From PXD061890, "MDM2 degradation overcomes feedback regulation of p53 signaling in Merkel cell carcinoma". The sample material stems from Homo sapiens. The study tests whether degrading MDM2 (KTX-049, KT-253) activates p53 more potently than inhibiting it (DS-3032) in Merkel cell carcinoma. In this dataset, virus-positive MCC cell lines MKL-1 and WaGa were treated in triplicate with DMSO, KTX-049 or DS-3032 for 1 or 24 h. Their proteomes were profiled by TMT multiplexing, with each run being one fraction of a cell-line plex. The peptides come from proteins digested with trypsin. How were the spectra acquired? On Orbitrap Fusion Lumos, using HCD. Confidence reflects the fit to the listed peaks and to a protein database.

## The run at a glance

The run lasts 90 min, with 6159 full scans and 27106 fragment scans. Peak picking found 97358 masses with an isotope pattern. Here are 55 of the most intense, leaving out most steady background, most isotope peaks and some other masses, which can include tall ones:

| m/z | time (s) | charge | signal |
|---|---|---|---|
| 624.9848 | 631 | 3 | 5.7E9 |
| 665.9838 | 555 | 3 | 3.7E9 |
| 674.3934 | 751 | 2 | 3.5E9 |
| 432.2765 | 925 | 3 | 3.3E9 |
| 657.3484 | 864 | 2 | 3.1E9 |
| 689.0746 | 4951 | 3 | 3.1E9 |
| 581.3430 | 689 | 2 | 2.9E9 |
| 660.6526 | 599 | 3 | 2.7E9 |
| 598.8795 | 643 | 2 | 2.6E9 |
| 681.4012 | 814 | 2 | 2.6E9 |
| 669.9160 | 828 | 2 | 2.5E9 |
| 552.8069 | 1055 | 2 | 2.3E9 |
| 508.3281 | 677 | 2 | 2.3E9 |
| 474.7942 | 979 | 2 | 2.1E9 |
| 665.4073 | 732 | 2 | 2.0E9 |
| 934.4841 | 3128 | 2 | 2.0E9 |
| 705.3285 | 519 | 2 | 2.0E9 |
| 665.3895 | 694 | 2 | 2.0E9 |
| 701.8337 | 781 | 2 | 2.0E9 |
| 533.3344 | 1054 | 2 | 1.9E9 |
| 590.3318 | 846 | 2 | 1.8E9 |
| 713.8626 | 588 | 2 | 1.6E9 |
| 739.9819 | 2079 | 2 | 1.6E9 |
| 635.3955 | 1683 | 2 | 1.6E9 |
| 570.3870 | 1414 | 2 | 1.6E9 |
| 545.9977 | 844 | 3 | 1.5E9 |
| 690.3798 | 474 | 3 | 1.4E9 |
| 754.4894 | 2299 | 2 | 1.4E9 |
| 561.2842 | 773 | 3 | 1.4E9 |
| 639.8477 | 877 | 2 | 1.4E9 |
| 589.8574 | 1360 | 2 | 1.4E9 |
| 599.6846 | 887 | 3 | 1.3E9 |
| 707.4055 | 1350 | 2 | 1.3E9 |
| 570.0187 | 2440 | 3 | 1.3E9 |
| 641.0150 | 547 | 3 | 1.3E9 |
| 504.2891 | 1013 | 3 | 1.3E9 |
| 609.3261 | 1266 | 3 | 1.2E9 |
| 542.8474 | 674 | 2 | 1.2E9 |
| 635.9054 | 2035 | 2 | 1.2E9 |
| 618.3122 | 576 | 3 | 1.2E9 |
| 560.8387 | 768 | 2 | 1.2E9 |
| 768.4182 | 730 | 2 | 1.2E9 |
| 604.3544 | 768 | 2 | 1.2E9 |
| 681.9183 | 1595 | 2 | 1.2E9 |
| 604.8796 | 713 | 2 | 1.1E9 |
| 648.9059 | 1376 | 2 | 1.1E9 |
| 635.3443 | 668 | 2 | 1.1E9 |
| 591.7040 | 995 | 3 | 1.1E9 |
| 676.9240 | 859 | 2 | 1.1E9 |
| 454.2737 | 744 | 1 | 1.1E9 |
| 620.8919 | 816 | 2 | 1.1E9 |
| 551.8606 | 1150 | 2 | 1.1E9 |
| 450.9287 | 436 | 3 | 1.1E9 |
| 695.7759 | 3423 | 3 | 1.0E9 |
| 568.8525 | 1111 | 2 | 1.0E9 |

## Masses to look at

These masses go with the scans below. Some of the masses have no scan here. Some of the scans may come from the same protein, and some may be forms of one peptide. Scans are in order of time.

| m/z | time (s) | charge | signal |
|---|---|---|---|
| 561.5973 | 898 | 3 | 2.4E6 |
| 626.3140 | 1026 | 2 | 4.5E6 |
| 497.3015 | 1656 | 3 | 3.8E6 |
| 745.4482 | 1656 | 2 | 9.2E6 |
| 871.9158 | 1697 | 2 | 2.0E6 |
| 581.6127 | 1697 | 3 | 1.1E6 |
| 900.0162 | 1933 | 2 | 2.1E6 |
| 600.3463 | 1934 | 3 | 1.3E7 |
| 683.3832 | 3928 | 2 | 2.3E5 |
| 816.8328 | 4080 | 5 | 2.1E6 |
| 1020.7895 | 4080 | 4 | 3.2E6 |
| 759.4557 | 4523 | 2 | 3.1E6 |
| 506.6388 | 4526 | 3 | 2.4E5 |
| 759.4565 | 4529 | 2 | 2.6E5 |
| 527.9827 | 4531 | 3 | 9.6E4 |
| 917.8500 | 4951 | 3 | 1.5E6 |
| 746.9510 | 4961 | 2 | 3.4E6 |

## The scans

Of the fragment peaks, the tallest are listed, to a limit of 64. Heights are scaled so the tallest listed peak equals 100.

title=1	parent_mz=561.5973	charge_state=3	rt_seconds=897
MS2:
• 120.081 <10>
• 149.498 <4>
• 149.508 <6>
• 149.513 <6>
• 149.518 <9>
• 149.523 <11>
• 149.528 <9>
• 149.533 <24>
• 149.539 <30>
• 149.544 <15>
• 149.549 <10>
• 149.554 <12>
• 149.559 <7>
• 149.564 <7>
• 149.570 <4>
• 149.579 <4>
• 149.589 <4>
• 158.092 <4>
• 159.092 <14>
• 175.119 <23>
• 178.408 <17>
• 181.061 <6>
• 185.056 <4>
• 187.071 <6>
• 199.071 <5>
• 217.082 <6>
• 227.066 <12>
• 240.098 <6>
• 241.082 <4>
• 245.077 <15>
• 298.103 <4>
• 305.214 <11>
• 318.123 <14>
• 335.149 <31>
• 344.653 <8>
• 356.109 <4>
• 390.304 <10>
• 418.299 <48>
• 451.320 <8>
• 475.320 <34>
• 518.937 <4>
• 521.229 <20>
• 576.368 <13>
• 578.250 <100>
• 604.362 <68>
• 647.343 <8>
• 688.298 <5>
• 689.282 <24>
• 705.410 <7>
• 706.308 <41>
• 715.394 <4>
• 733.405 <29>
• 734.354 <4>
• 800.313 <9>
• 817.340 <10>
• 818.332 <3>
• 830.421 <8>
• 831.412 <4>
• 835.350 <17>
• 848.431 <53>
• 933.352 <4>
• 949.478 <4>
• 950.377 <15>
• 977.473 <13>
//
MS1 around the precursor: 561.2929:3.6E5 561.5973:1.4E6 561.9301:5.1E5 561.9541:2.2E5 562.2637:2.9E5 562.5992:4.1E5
Assigned peaks: 578.250 y4+, 604.362 b3+, 848.431 b5+, 418.299 b1+, 706.308 y5+, 475.320 b2+, 335.149 y2+, 733.405 b4+, 689.282 y5-NH3+, 175.119 y1+, 521.229 y3+, 835.350 y6+, 245.077 internal ED, 950.377 y7+, 318.123 y2-NH3+, 159.092 immonium W, 576.368 a3+, 977.473 b6+, 227.066 internal ED-H2O, 305.214 cleaved tag, 390.304 a1+, 817.340 y6-H2O+, 830.421 b5-H2O+, 705.410 a4+, 217.082 internal ED-CO, 187.071 internal GE, 158.092 y1-NH3+, 949.478 a6+, 715.394 b4-H2O+, 933.352 y7-NH3+, 818.332 y6-NH3+
Top hit: [+304.2071]-LGEEDEQGWC[+57.0215]R (0.99)
Source protein: Protein kinase C and casein kinase substrate in neurons protein 1 (PACSIN1, Q9BY11)

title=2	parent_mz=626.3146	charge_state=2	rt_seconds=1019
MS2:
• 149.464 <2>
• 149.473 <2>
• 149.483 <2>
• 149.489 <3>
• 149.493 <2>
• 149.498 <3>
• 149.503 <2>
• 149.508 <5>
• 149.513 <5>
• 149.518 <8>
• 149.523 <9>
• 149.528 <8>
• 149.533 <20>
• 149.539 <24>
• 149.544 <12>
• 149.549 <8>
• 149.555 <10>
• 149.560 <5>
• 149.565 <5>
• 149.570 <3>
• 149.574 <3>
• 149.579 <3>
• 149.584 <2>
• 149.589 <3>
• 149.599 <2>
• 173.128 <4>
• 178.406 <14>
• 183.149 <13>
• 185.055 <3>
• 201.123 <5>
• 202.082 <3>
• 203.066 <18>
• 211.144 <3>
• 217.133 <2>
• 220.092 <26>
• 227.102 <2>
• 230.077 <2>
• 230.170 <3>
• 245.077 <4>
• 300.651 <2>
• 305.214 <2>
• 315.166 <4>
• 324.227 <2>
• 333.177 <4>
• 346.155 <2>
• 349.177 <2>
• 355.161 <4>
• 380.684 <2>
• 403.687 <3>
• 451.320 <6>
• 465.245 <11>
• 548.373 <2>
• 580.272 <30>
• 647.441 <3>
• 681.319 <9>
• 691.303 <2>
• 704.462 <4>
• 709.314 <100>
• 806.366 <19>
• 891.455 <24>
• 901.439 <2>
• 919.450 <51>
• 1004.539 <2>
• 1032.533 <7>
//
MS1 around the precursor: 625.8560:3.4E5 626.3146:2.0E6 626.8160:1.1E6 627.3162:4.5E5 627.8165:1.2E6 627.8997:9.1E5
Assigned peaks: 709.314 b3+, 919.450 b5+, 580.272 b2+, 220.092 y2+, 891.455 a5+, 806.366 b4+, 203.066 y2-NH3+, 183.149 internal PI-CO, 465.245 b1+, 681.319 a3+, 1032.533 b6+, 201.123 internal LS, 333.177 y3+, 173.128 internal LS-CO, 245.077 internal DE, 315.166 y3-H2O+, 211.144 internal PI, 202.082 y2-H2O+, 305.214 cleaved tag, 1004.539 a6+, 691.303 b3-H2O+, 324.227 internal PIL, 901.439 b5-H2O+, 227.102 internal EP
Top hit: [+304.2071]-C[+57.0215]DEPILSN (0.99)
Source protein: Phosphatidylethanolamine-binding protein 1 (PEBP1, P30086)

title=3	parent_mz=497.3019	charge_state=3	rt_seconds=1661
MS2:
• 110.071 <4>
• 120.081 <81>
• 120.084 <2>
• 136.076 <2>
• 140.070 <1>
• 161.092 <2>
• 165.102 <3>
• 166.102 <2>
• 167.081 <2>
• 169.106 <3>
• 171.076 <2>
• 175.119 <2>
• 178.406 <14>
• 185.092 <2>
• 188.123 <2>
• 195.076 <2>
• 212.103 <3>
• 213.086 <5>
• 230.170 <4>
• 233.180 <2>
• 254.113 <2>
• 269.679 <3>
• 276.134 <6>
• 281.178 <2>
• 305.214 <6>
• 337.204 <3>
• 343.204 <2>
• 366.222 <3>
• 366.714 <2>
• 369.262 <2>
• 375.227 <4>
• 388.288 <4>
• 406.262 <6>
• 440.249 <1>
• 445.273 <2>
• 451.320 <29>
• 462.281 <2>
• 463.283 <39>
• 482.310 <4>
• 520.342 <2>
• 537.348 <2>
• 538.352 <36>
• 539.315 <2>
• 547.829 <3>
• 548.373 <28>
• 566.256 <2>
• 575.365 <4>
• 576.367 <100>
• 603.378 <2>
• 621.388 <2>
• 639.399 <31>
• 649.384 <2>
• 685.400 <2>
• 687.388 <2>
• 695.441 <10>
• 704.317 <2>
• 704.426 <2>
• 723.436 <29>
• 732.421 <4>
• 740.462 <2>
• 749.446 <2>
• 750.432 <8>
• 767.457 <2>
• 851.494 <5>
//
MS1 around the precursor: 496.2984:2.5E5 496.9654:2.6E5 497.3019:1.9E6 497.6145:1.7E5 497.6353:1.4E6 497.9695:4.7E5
Assigned peaks: 576.367 b3+, 120.081 immonium F, 463.283 b2+, 538.352 y2+, 639.399 y3+, 451.320 y1+, 723.436 b4+, 548.373 a3+, 695.441 a4+, 750.432 y4-NH3+, 276.134 internal FQ, 305.214 cleaved tag, 406.262 b1+, 851.494 b5+, 375.227 y4-H2O++, 269.679 y2++, 749.446 y4-H2O+, 767.457 y4+, 621.388 y3-H2O+, 520.342 y2-H2O+, 445.273 b2-H2O+
Top hit: [+304.2071]-TGLFQTSK[+304.2071] (0.99)
Source protein: Synaptotagmin-like protein 2 (SYTL2, Q9HCH5)

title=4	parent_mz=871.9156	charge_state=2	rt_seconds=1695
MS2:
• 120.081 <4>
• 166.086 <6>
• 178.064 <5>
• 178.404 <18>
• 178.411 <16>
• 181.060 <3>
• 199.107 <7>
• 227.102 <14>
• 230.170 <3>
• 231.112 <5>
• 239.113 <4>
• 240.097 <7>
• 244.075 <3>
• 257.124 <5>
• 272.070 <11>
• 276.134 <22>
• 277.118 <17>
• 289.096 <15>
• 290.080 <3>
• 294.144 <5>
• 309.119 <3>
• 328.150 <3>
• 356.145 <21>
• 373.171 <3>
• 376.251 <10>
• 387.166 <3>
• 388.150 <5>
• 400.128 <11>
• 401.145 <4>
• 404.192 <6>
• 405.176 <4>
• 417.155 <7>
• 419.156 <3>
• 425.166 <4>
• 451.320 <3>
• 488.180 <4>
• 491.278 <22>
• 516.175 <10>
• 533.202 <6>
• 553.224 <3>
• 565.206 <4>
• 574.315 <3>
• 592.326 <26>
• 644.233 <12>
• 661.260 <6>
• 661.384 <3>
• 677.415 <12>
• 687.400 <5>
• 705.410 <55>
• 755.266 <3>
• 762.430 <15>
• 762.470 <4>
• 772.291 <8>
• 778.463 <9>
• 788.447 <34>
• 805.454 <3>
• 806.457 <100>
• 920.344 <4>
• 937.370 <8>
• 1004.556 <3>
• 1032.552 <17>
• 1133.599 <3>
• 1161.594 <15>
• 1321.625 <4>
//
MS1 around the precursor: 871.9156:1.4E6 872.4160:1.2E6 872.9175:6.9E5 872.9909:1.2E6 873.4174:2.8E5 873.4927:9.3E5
Assigned peaks: 806.457 b5+, 705.410 b4+, 788.447 b5-H2O+, 592.326 b3+, 491.278 b2+, 276.134 y2-H2O+, 356.145 internal PEE, 277.118 y2-NH3+, 1032.552 b7+, 1161.594 b8+, 289.096 internal C[+57.0215]Q, 227.102 internal PE, 644.233 internal PEEC[+57.0215]Q, 677.415 a4+, 272.070 internal EC[+57.0215]-H2O, 516.175 internal PEEC[+57.0215], 376.251 b1+, 778.463 a5+, 937.370 y7+, 772.291 internal PEEC[+57.0215]QQ, 417.155 internal C[+57.0215]QQ, 199.107 internal TP, 404.192 y3-H2O+, 166.086 y1+, 687.400 b4-H2O+, 294.144 y2+, 257.124 internal QQ, 120.081 immonium F, 405.176 y3-NH3+, 920.344 y7-NH3+, 565.206 y4-NH3+, 1321.625 b9+, 574.315 b3-H2O+, 1004.556 a7+, 328.150 internal TPE, 1133.599 a8+, 290.080 internal EC[+57.0215]
Top hit: [+304.2071]-ADTLTPEEC[+57.0215]QQF (0.99)
Source protein: Septin-7 (SEPTIN7, Q16181)

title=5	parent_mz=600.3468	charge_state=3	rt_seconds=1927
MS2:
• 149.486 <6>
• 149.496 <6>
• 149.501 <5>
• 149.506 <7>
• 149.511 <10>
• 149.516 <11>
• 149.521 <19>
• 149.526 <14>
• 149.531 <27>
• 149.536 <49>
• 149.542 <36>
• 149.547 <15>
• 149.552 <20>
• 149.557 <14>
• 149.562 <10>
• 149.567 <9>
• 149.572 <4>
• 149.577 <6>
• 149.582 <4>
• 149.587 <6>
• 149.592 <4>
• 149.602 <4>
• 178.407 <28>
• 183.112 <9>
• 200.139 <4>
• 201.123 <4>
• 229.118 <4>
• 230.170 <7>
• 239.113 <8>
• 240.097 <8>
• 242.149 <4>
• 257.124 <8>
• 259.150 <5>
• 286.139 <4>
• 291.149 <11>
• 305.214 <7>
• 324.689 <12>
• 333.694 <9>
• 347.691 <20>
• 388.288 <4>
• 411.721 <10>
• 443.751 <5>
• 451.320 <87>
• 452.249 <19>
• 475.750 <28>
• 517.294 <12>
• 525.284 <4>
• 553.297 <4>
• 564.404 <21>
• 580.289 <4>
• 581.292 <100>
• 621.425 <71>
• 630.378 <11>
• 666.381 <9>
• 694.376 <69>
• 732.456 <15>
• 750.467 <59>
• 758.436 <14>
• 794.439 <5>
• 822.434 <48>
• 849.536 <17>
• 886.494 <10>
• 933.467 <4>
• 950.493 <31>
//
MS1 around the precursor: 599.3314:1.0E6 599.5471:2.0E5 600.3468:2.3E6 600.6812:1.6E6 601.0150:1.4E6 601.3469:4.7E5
Assigned peaks: 581.292 b2+, 451.320 y1+, 621.425 y3+, 694.376 b3+, 750.467 y4+, 822.434 b4+, 950.493 b5+, 564.404 y2+, 452.249 b1+, 849.536 y5+, 732.456 y4-H2O+, 758.436 b4-CH4SO+, 517.294 b2-CH4SO+, 630.378 b3-CH4SO+, 886.494 b5-CH4SO+, 666.381 a3+, 257.124 internal QQ, 305.214 cleaved tag, 794.439 a4+, 242.149 internal LQ, 553.297 a2+, 933.467 b5-NH3+, 286.139 internal VEG, 201.123 internal VE-CO, 229.118 internal VE
Top hit: [+304.2071]-M[+15.9949]ELQQVEGLK[+304.2071] (0.99)
Source protein: RUN and FYVE domain-containing protein 1 (RUFY1, Q96T51)

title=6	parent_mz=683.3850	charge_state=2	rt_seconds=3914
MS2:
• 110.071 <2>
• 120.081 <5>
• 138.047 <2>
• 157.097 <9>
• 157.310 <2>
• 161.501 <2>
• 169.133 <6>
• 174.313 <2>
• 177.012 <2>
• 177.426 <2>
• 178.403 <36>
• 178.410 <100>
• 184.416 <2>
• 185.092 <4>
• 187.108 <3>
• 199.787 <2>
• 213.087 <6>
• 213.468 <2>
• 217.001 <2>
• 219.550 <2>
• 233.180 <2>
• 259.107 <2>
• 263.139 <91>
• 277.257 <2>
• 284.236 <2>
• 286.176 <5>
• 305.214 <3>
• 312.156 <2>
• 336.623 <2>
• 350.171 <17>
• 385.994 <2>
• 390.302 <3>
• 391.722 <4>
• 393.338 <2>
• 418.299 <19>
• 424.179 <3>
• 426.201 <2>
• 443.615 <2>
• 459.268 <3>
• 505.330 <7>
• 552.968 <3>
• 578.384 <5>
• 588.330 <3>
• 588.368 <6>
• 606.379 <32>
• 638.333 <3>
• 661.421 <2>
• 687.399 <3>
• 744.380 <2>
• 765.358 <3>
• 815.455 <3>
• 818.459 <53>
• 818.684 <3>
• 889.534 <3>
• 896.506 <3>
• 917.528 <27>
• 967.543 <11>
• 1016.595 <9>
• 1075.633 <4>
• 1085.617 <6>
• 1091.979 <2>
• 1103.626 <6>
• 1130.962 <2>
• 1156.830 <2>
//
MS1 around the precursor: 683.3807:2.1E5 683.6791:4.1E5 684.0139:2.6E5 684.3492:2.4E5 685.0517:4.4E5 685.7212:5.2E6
Assigned peaks: 263.139 y2+, 818.459 b5+, 606.379 b3+, 917.528 b6+, 418.299 b1+, 350.171 y3+, 157.097 internal SP-CO, 1016.595 b7+, 505.330 b2+, 1085.617 b8-H2O+, 588.368 b3-H2O+, 213.087 internal PD, 1103.626 b8+, 286.176 internal VVS, 120.081 immonium F, 578.384 a3+, 185.092 internal SP, 1075.633 a8+, 187.108 internal VS, 305.214 cleaved tag, 889.534 a6+, 390.302 a1+, 312.156 internal PDV
Top hit: [+304.2071]-LSTPDVVSPF (0.99)
Source protein: Nucleoporin NDC1 (NDC1, Q9BTX1)

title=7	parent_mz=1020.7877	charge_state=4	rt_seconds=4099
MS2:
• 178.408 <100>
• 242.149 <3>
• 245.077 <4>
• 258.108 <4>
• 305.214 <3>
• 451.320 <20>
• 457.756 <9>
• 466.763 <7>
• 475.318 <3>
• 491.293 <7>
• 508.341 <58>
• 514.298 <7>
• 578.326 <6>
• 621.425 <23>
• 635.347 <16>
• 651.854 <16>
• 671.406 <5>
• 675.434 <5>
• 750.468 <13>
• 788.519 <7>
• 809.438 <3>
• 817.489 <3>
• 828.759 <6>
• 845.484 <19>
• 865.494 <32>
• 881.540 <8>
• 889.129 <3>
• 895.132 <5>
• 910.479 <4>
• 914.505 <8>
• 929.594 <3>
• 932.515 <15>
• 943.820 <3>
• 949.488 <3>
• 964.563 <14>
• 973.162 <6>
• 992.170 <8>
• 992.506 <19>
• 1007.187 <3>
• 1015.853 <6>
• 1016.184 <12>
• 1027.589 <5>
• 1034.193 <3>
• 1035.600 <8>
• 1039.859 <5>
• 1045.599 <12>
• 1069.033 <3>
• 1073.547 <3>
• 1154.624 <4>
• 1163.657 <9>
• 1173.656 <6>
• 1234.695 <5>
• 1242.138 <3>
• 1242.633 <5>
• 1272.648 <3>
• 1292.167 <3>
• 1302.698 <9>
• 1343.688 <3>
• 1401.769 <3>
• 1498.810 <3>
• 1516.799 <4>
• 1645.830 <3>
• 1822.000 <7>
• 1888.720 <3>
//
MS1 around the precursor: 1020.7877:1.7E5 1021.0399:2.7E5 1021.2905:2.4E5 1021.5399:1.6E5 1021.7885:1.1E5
Assigned peaks: 508.341 y2+, 865.494 y5+, 621.425 y3+, 451.320 y1+, 992.506 b24+++ iso1, 845.484 b5+, 635.347 b3+, 932.515 b6+, 964.563 y6+, 750.468 y4+, 1016.184 b25+++ iso1, 1045.599 b7+, 1302.698 b9+, 1163.657 y9+, 914.505 b6-H2O+, 1035.600 y7+, 992.170 b24+++, 491.293 b1+, 1173.656 b8+, 1015.853 b25+++, 578.326 b2+, 973.162 b23+++, 1242.633 b19++ iso1, 1027.589 b7-H2O+, 895.132 b21+++, 1234.695 y10+, 258.108 internal QE, 1516.799 b11+, 245.077 internal DE, 242.149 internal LQ, 305.214 cleaved tag, 817.489 a5+, 1645.830 b12+, 1498.810 y12+, 1401.769 b10+, 949.488 b22+++, 1242.138 b19++
Top hit: [+304.2071]-WSGPLSLQEVDEQPQHPLHVTYAGAAVDELGK[+304.2071] (0.99)
Source protein: Phosphatidylethanolamine-binding protein 1 (PEBP1, P30086)

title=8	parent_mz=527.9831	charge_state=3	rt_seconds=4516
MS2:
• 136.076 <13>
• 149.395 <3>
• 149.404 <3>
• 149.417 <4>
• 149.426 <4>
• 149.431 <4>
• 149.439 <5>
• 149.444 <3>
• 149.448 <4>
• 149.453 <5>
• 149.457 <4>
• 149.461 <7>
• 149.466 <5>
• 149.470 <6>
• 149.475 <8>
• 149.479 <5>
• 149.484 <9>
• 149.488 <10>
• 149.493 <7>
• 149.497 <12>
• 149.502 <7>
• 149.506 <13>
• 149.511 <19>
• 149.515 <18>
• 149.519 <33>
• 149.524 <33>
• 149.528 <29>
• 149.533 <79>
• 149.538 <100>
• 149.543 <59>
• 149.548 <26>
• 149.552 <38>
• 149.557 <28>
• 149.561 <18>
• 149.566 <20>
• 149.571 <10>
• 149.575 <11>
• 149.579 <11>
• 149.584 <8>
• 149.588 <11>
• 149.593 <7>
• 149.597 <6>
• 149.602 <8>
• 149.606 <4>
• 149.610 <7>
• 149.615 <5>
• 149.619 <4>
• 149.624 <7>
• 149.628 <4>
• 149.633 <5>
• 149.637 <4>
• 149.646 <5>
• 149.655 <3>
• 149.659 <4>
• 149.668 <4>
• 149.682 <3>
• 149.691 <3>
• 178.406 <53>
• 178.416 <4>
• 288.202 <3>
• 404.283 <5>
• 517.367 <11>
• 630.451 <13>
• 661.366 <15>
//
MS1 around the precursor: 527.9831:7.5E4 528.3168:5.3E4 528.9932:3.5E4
Assigned peaks: 661.366 y5+, 136.076 immonium Y, 630.451 b3+, 517.367 b2+, 404.283 b1+, 288.202 y2+
Top hit: [+304.2071]-VLLYQPFELR (0.90)
Source protein: Structure-specific endonuclease subunit SLX4 (SLX4, Q8IY92)

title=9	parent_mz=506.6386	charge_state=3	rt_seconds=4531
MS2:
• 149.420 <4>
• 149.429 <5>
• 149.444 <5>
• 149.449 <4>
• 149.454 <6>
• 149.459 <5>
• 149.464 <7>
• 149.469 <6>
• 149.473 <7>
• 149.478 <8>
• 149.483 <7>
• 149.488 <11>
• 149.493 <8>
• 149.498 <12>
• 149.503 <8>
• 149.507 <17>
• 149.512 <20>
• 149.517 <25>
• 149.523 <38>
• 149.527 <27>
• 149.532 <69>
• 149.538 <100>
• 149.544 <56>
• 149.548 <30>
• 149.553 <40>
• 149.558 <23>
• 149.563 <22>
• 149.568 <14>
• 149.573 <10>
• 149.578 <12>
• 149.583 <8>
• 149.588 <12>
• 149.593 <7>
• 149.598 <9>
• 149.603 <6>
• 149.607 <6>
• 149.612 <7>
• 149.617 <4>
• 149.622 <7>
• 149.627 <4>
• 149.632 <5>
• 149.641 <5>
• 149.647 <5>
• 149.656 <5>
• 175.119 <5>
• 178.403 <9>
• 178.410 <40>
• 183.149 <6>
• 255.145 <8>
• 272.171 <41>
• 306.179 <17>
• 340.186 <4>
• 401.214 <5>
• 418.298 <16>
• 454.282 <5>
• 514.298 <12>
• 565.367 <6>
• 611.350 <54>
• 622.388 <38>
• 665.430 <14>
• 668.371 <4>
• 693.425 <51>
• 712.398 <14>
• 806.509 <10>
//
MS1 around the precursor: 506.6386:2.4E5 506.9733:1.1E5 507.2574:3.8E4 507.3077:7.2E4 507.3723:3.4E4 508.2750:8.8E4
Assigned peaks: 611.350 y5+, 693.425 b4+, 272.171 y2+, 622.388 b3+, 306.179 y5++, 418.298 b1+, 712.398 y6+, 665.430 a4+, 514.298 y4+, 806.509 b5+, 255.145 y2-NH3+, 565.367 b2+, 175.119 y1+, 401.214 y3+, 340.186 internal PLE
Top hit: [+304.2071]-LFGALTPLEPR (0.99)
Source protein: AP-3 complex subunit delta-1 (AP3D1, O14617)

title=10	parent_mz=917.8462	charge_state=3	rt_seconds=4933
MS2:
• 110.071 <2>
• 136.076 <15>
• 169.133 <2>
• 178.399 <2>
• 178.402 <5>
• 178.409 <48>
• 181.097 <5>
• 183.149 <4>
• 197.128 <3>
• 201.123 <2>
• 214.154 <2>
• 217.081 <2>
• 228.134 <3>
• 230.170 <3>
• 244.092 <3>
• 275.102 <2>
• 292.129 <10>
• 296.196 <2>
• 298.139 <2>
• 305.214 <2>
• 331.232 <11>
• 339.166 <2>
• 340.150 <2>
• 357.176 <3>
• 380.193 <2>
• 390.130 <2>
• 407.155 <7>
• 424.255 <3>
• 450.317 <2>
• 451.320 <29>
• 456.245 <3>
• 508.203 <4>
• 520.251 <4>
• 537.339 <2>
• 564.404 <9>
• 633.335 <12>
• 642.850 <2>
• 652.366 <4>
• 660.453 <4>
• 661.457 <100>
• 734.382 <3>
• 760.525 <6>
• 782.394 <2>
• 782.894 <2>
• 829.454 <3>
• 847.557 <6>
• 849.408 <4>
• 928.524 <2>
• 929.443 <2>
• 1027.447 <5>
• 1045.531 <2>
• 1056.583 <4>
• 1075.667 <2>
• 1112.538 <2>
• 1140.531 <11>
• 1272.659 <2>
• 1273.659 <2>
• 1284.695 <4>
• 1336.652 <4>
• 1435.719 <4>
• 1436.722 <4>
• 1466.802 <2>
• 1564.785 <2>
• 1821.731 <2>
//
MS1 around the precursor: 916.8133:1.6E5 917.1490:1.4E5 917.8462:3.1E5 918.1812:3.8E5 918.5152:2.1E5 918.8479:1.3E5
Assigned peaks: 661.457 y3+, 451.320 y1+, 136.076 immonium Y, 633.335 internal PGVEHI, 1140.531 b10+, 331.232 y3++, 292.129 b2+, 564.404 y2+, 407.155 b3+, 847.557 y5+, 760.525 y4+, 1027.447 b9+, 652.366 internal PVVQID, 1436.722 b13+ iso1, 520.251 internal PGVEH, 1336.652 b12+, 508.203 b4+, 1435.719 b13+, 197.128 internal PV, 228.134 internal VQ, 424.255 internal PVVQ, 357.176 internal QID, 244.092 internal QD, 456.245 internal VQID, 296.196 internal PVV, 782.894 b14++ iso1, 217.081 internal DT, 1112.538 a10+, 305.214 cleaved tag, 1075.667 y7+, 275.102 b2-NH3+, 201.123 internal LS, 390.130 b3-NH3+, 537.339 internal PVVQI, 169.133 internal PV-CO, 782.394 b14++, 110.071 immonium H, 380.193 internal EHI
Top hit: YQDTPGVEHIPVVQIDLSVPLK[+304.2071] (0.99)
Source protein: AP-3 complex subunit delta-1 (AP3D1, O14617)

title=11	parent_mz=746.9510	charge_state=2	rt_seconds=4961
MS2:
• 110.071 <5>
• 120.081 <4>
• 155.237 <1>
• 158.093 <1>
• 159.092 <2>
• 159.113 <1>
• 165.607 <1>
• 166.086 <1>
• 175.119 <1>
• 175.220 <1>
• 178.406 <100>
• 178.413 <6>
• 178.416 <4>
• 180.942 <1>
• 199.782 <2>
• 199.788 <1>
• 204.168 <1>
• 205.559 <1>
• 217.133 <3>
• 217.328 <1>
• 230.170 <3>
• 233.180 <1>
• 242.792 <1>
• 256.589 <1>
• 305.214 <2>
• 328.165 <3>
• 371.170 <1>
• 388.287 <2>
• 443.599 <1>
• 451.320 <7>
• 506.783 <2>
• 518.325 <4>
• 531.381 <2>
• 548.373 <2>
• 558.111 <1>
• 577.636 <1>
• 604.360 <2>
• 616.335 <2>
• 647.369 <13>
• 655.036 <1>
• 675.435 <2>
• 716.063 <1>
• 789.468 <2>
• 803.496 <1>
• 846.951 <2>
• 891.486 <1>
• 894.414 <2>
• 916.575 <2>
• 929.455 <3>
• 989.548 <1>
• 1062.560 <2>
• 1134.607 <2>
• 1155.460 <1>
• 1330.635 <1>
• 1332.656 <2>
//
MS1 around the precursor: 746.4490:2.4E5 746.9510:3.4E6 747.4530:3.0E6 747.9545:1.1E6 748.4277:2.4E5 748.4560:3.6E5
Assigned peaks: -
Top hit: no reliable match

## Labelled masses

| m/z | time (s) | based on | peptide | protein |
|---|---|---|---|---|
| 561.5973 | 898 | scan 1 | [+304.2071]-LGEEDEQGWC[+57.0215]R | PACSIN1 |
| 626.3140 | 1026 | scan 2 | [+304.2071]-C[+57.0215]DEPILSN | PEBP1 |
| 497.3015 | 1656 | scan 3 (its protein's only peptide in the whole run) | [+304.2071]-TGLFQTSK[+304.2071] | SYTL2 (rests on one peptide) |
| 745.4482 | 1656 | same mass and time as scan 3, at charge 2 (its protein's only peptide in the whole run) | [+304.2071]-TGLFQTSK[+304.2071] | SYTL2 (rests on one peptide) |
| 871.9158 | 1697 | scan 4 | [+304.2071]-ADTLTPEEC[+57.0215]QQF | SEPTIN7 |
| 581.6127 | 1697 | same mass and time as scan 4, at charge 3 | [+304.2071]-ADTLTPEEC[+57.0215]QQF | SEPTIN7 |
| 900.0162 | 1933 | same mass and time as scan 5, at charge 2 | [+304.2071]-M[+15.9949]ELQQVEGLK[+304.2071] | RUFY1 |
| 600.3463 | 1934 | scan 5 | [+304.2071]-M[+15.9949]ELQQVEGLK[+304.2071] | RUFY1 |
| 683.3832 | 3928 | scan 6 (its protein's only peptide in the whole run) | [+304.2071]-LSTPDVVSPF | NDC1 (rests on one peptide) |
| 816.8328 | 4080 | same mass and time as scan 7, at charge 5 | [+304.2071]-WSGPLSLQEVDEQPQHPLHVTYAGAAVDELGK[+304.2071] | PEBP1 |
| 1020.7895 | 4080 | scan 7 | [+304.2071]-WSGPLSLQEVDEQPQHPLHVTYAGAAVDELGK[+304.2071] | PEBP1 |
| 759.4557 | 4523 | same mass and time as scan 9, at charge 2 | [+304.2071]-LFGALTPLEPR | AP3D1 |
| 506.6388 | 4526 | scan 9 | [+304.2071]-LFGALTPLEPR | AP3D1 |
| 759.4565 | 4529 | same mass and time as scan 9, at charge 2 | [+304.2071]-LFGALTPLEPR | AP3D1 |
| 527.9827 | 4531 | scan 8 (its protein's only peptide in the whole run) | [+304.2071]-VLLYQPFELR | SLX4 (rests on one peptide) |
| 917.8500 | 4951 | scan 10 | YQDTPGVEHIPVVQIDLSVPLK[+304.2071] | AP3D1 |
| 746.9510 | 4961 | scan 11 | unassigned | - |

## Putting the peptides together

- Scans 2 and 7: 2 peptides of Phosphatidylethanolamine-binding protein 1 (PEBP1, P30086). These scans cover residues 8-39 and 133-140 of its 187 residues.
- Scans 9 and 10: 2 peptides of AP-3 complex subunit delta-1 (AP3D1, O14617). These scans cover residues 244-254 and 693-714 of its 1153 residues.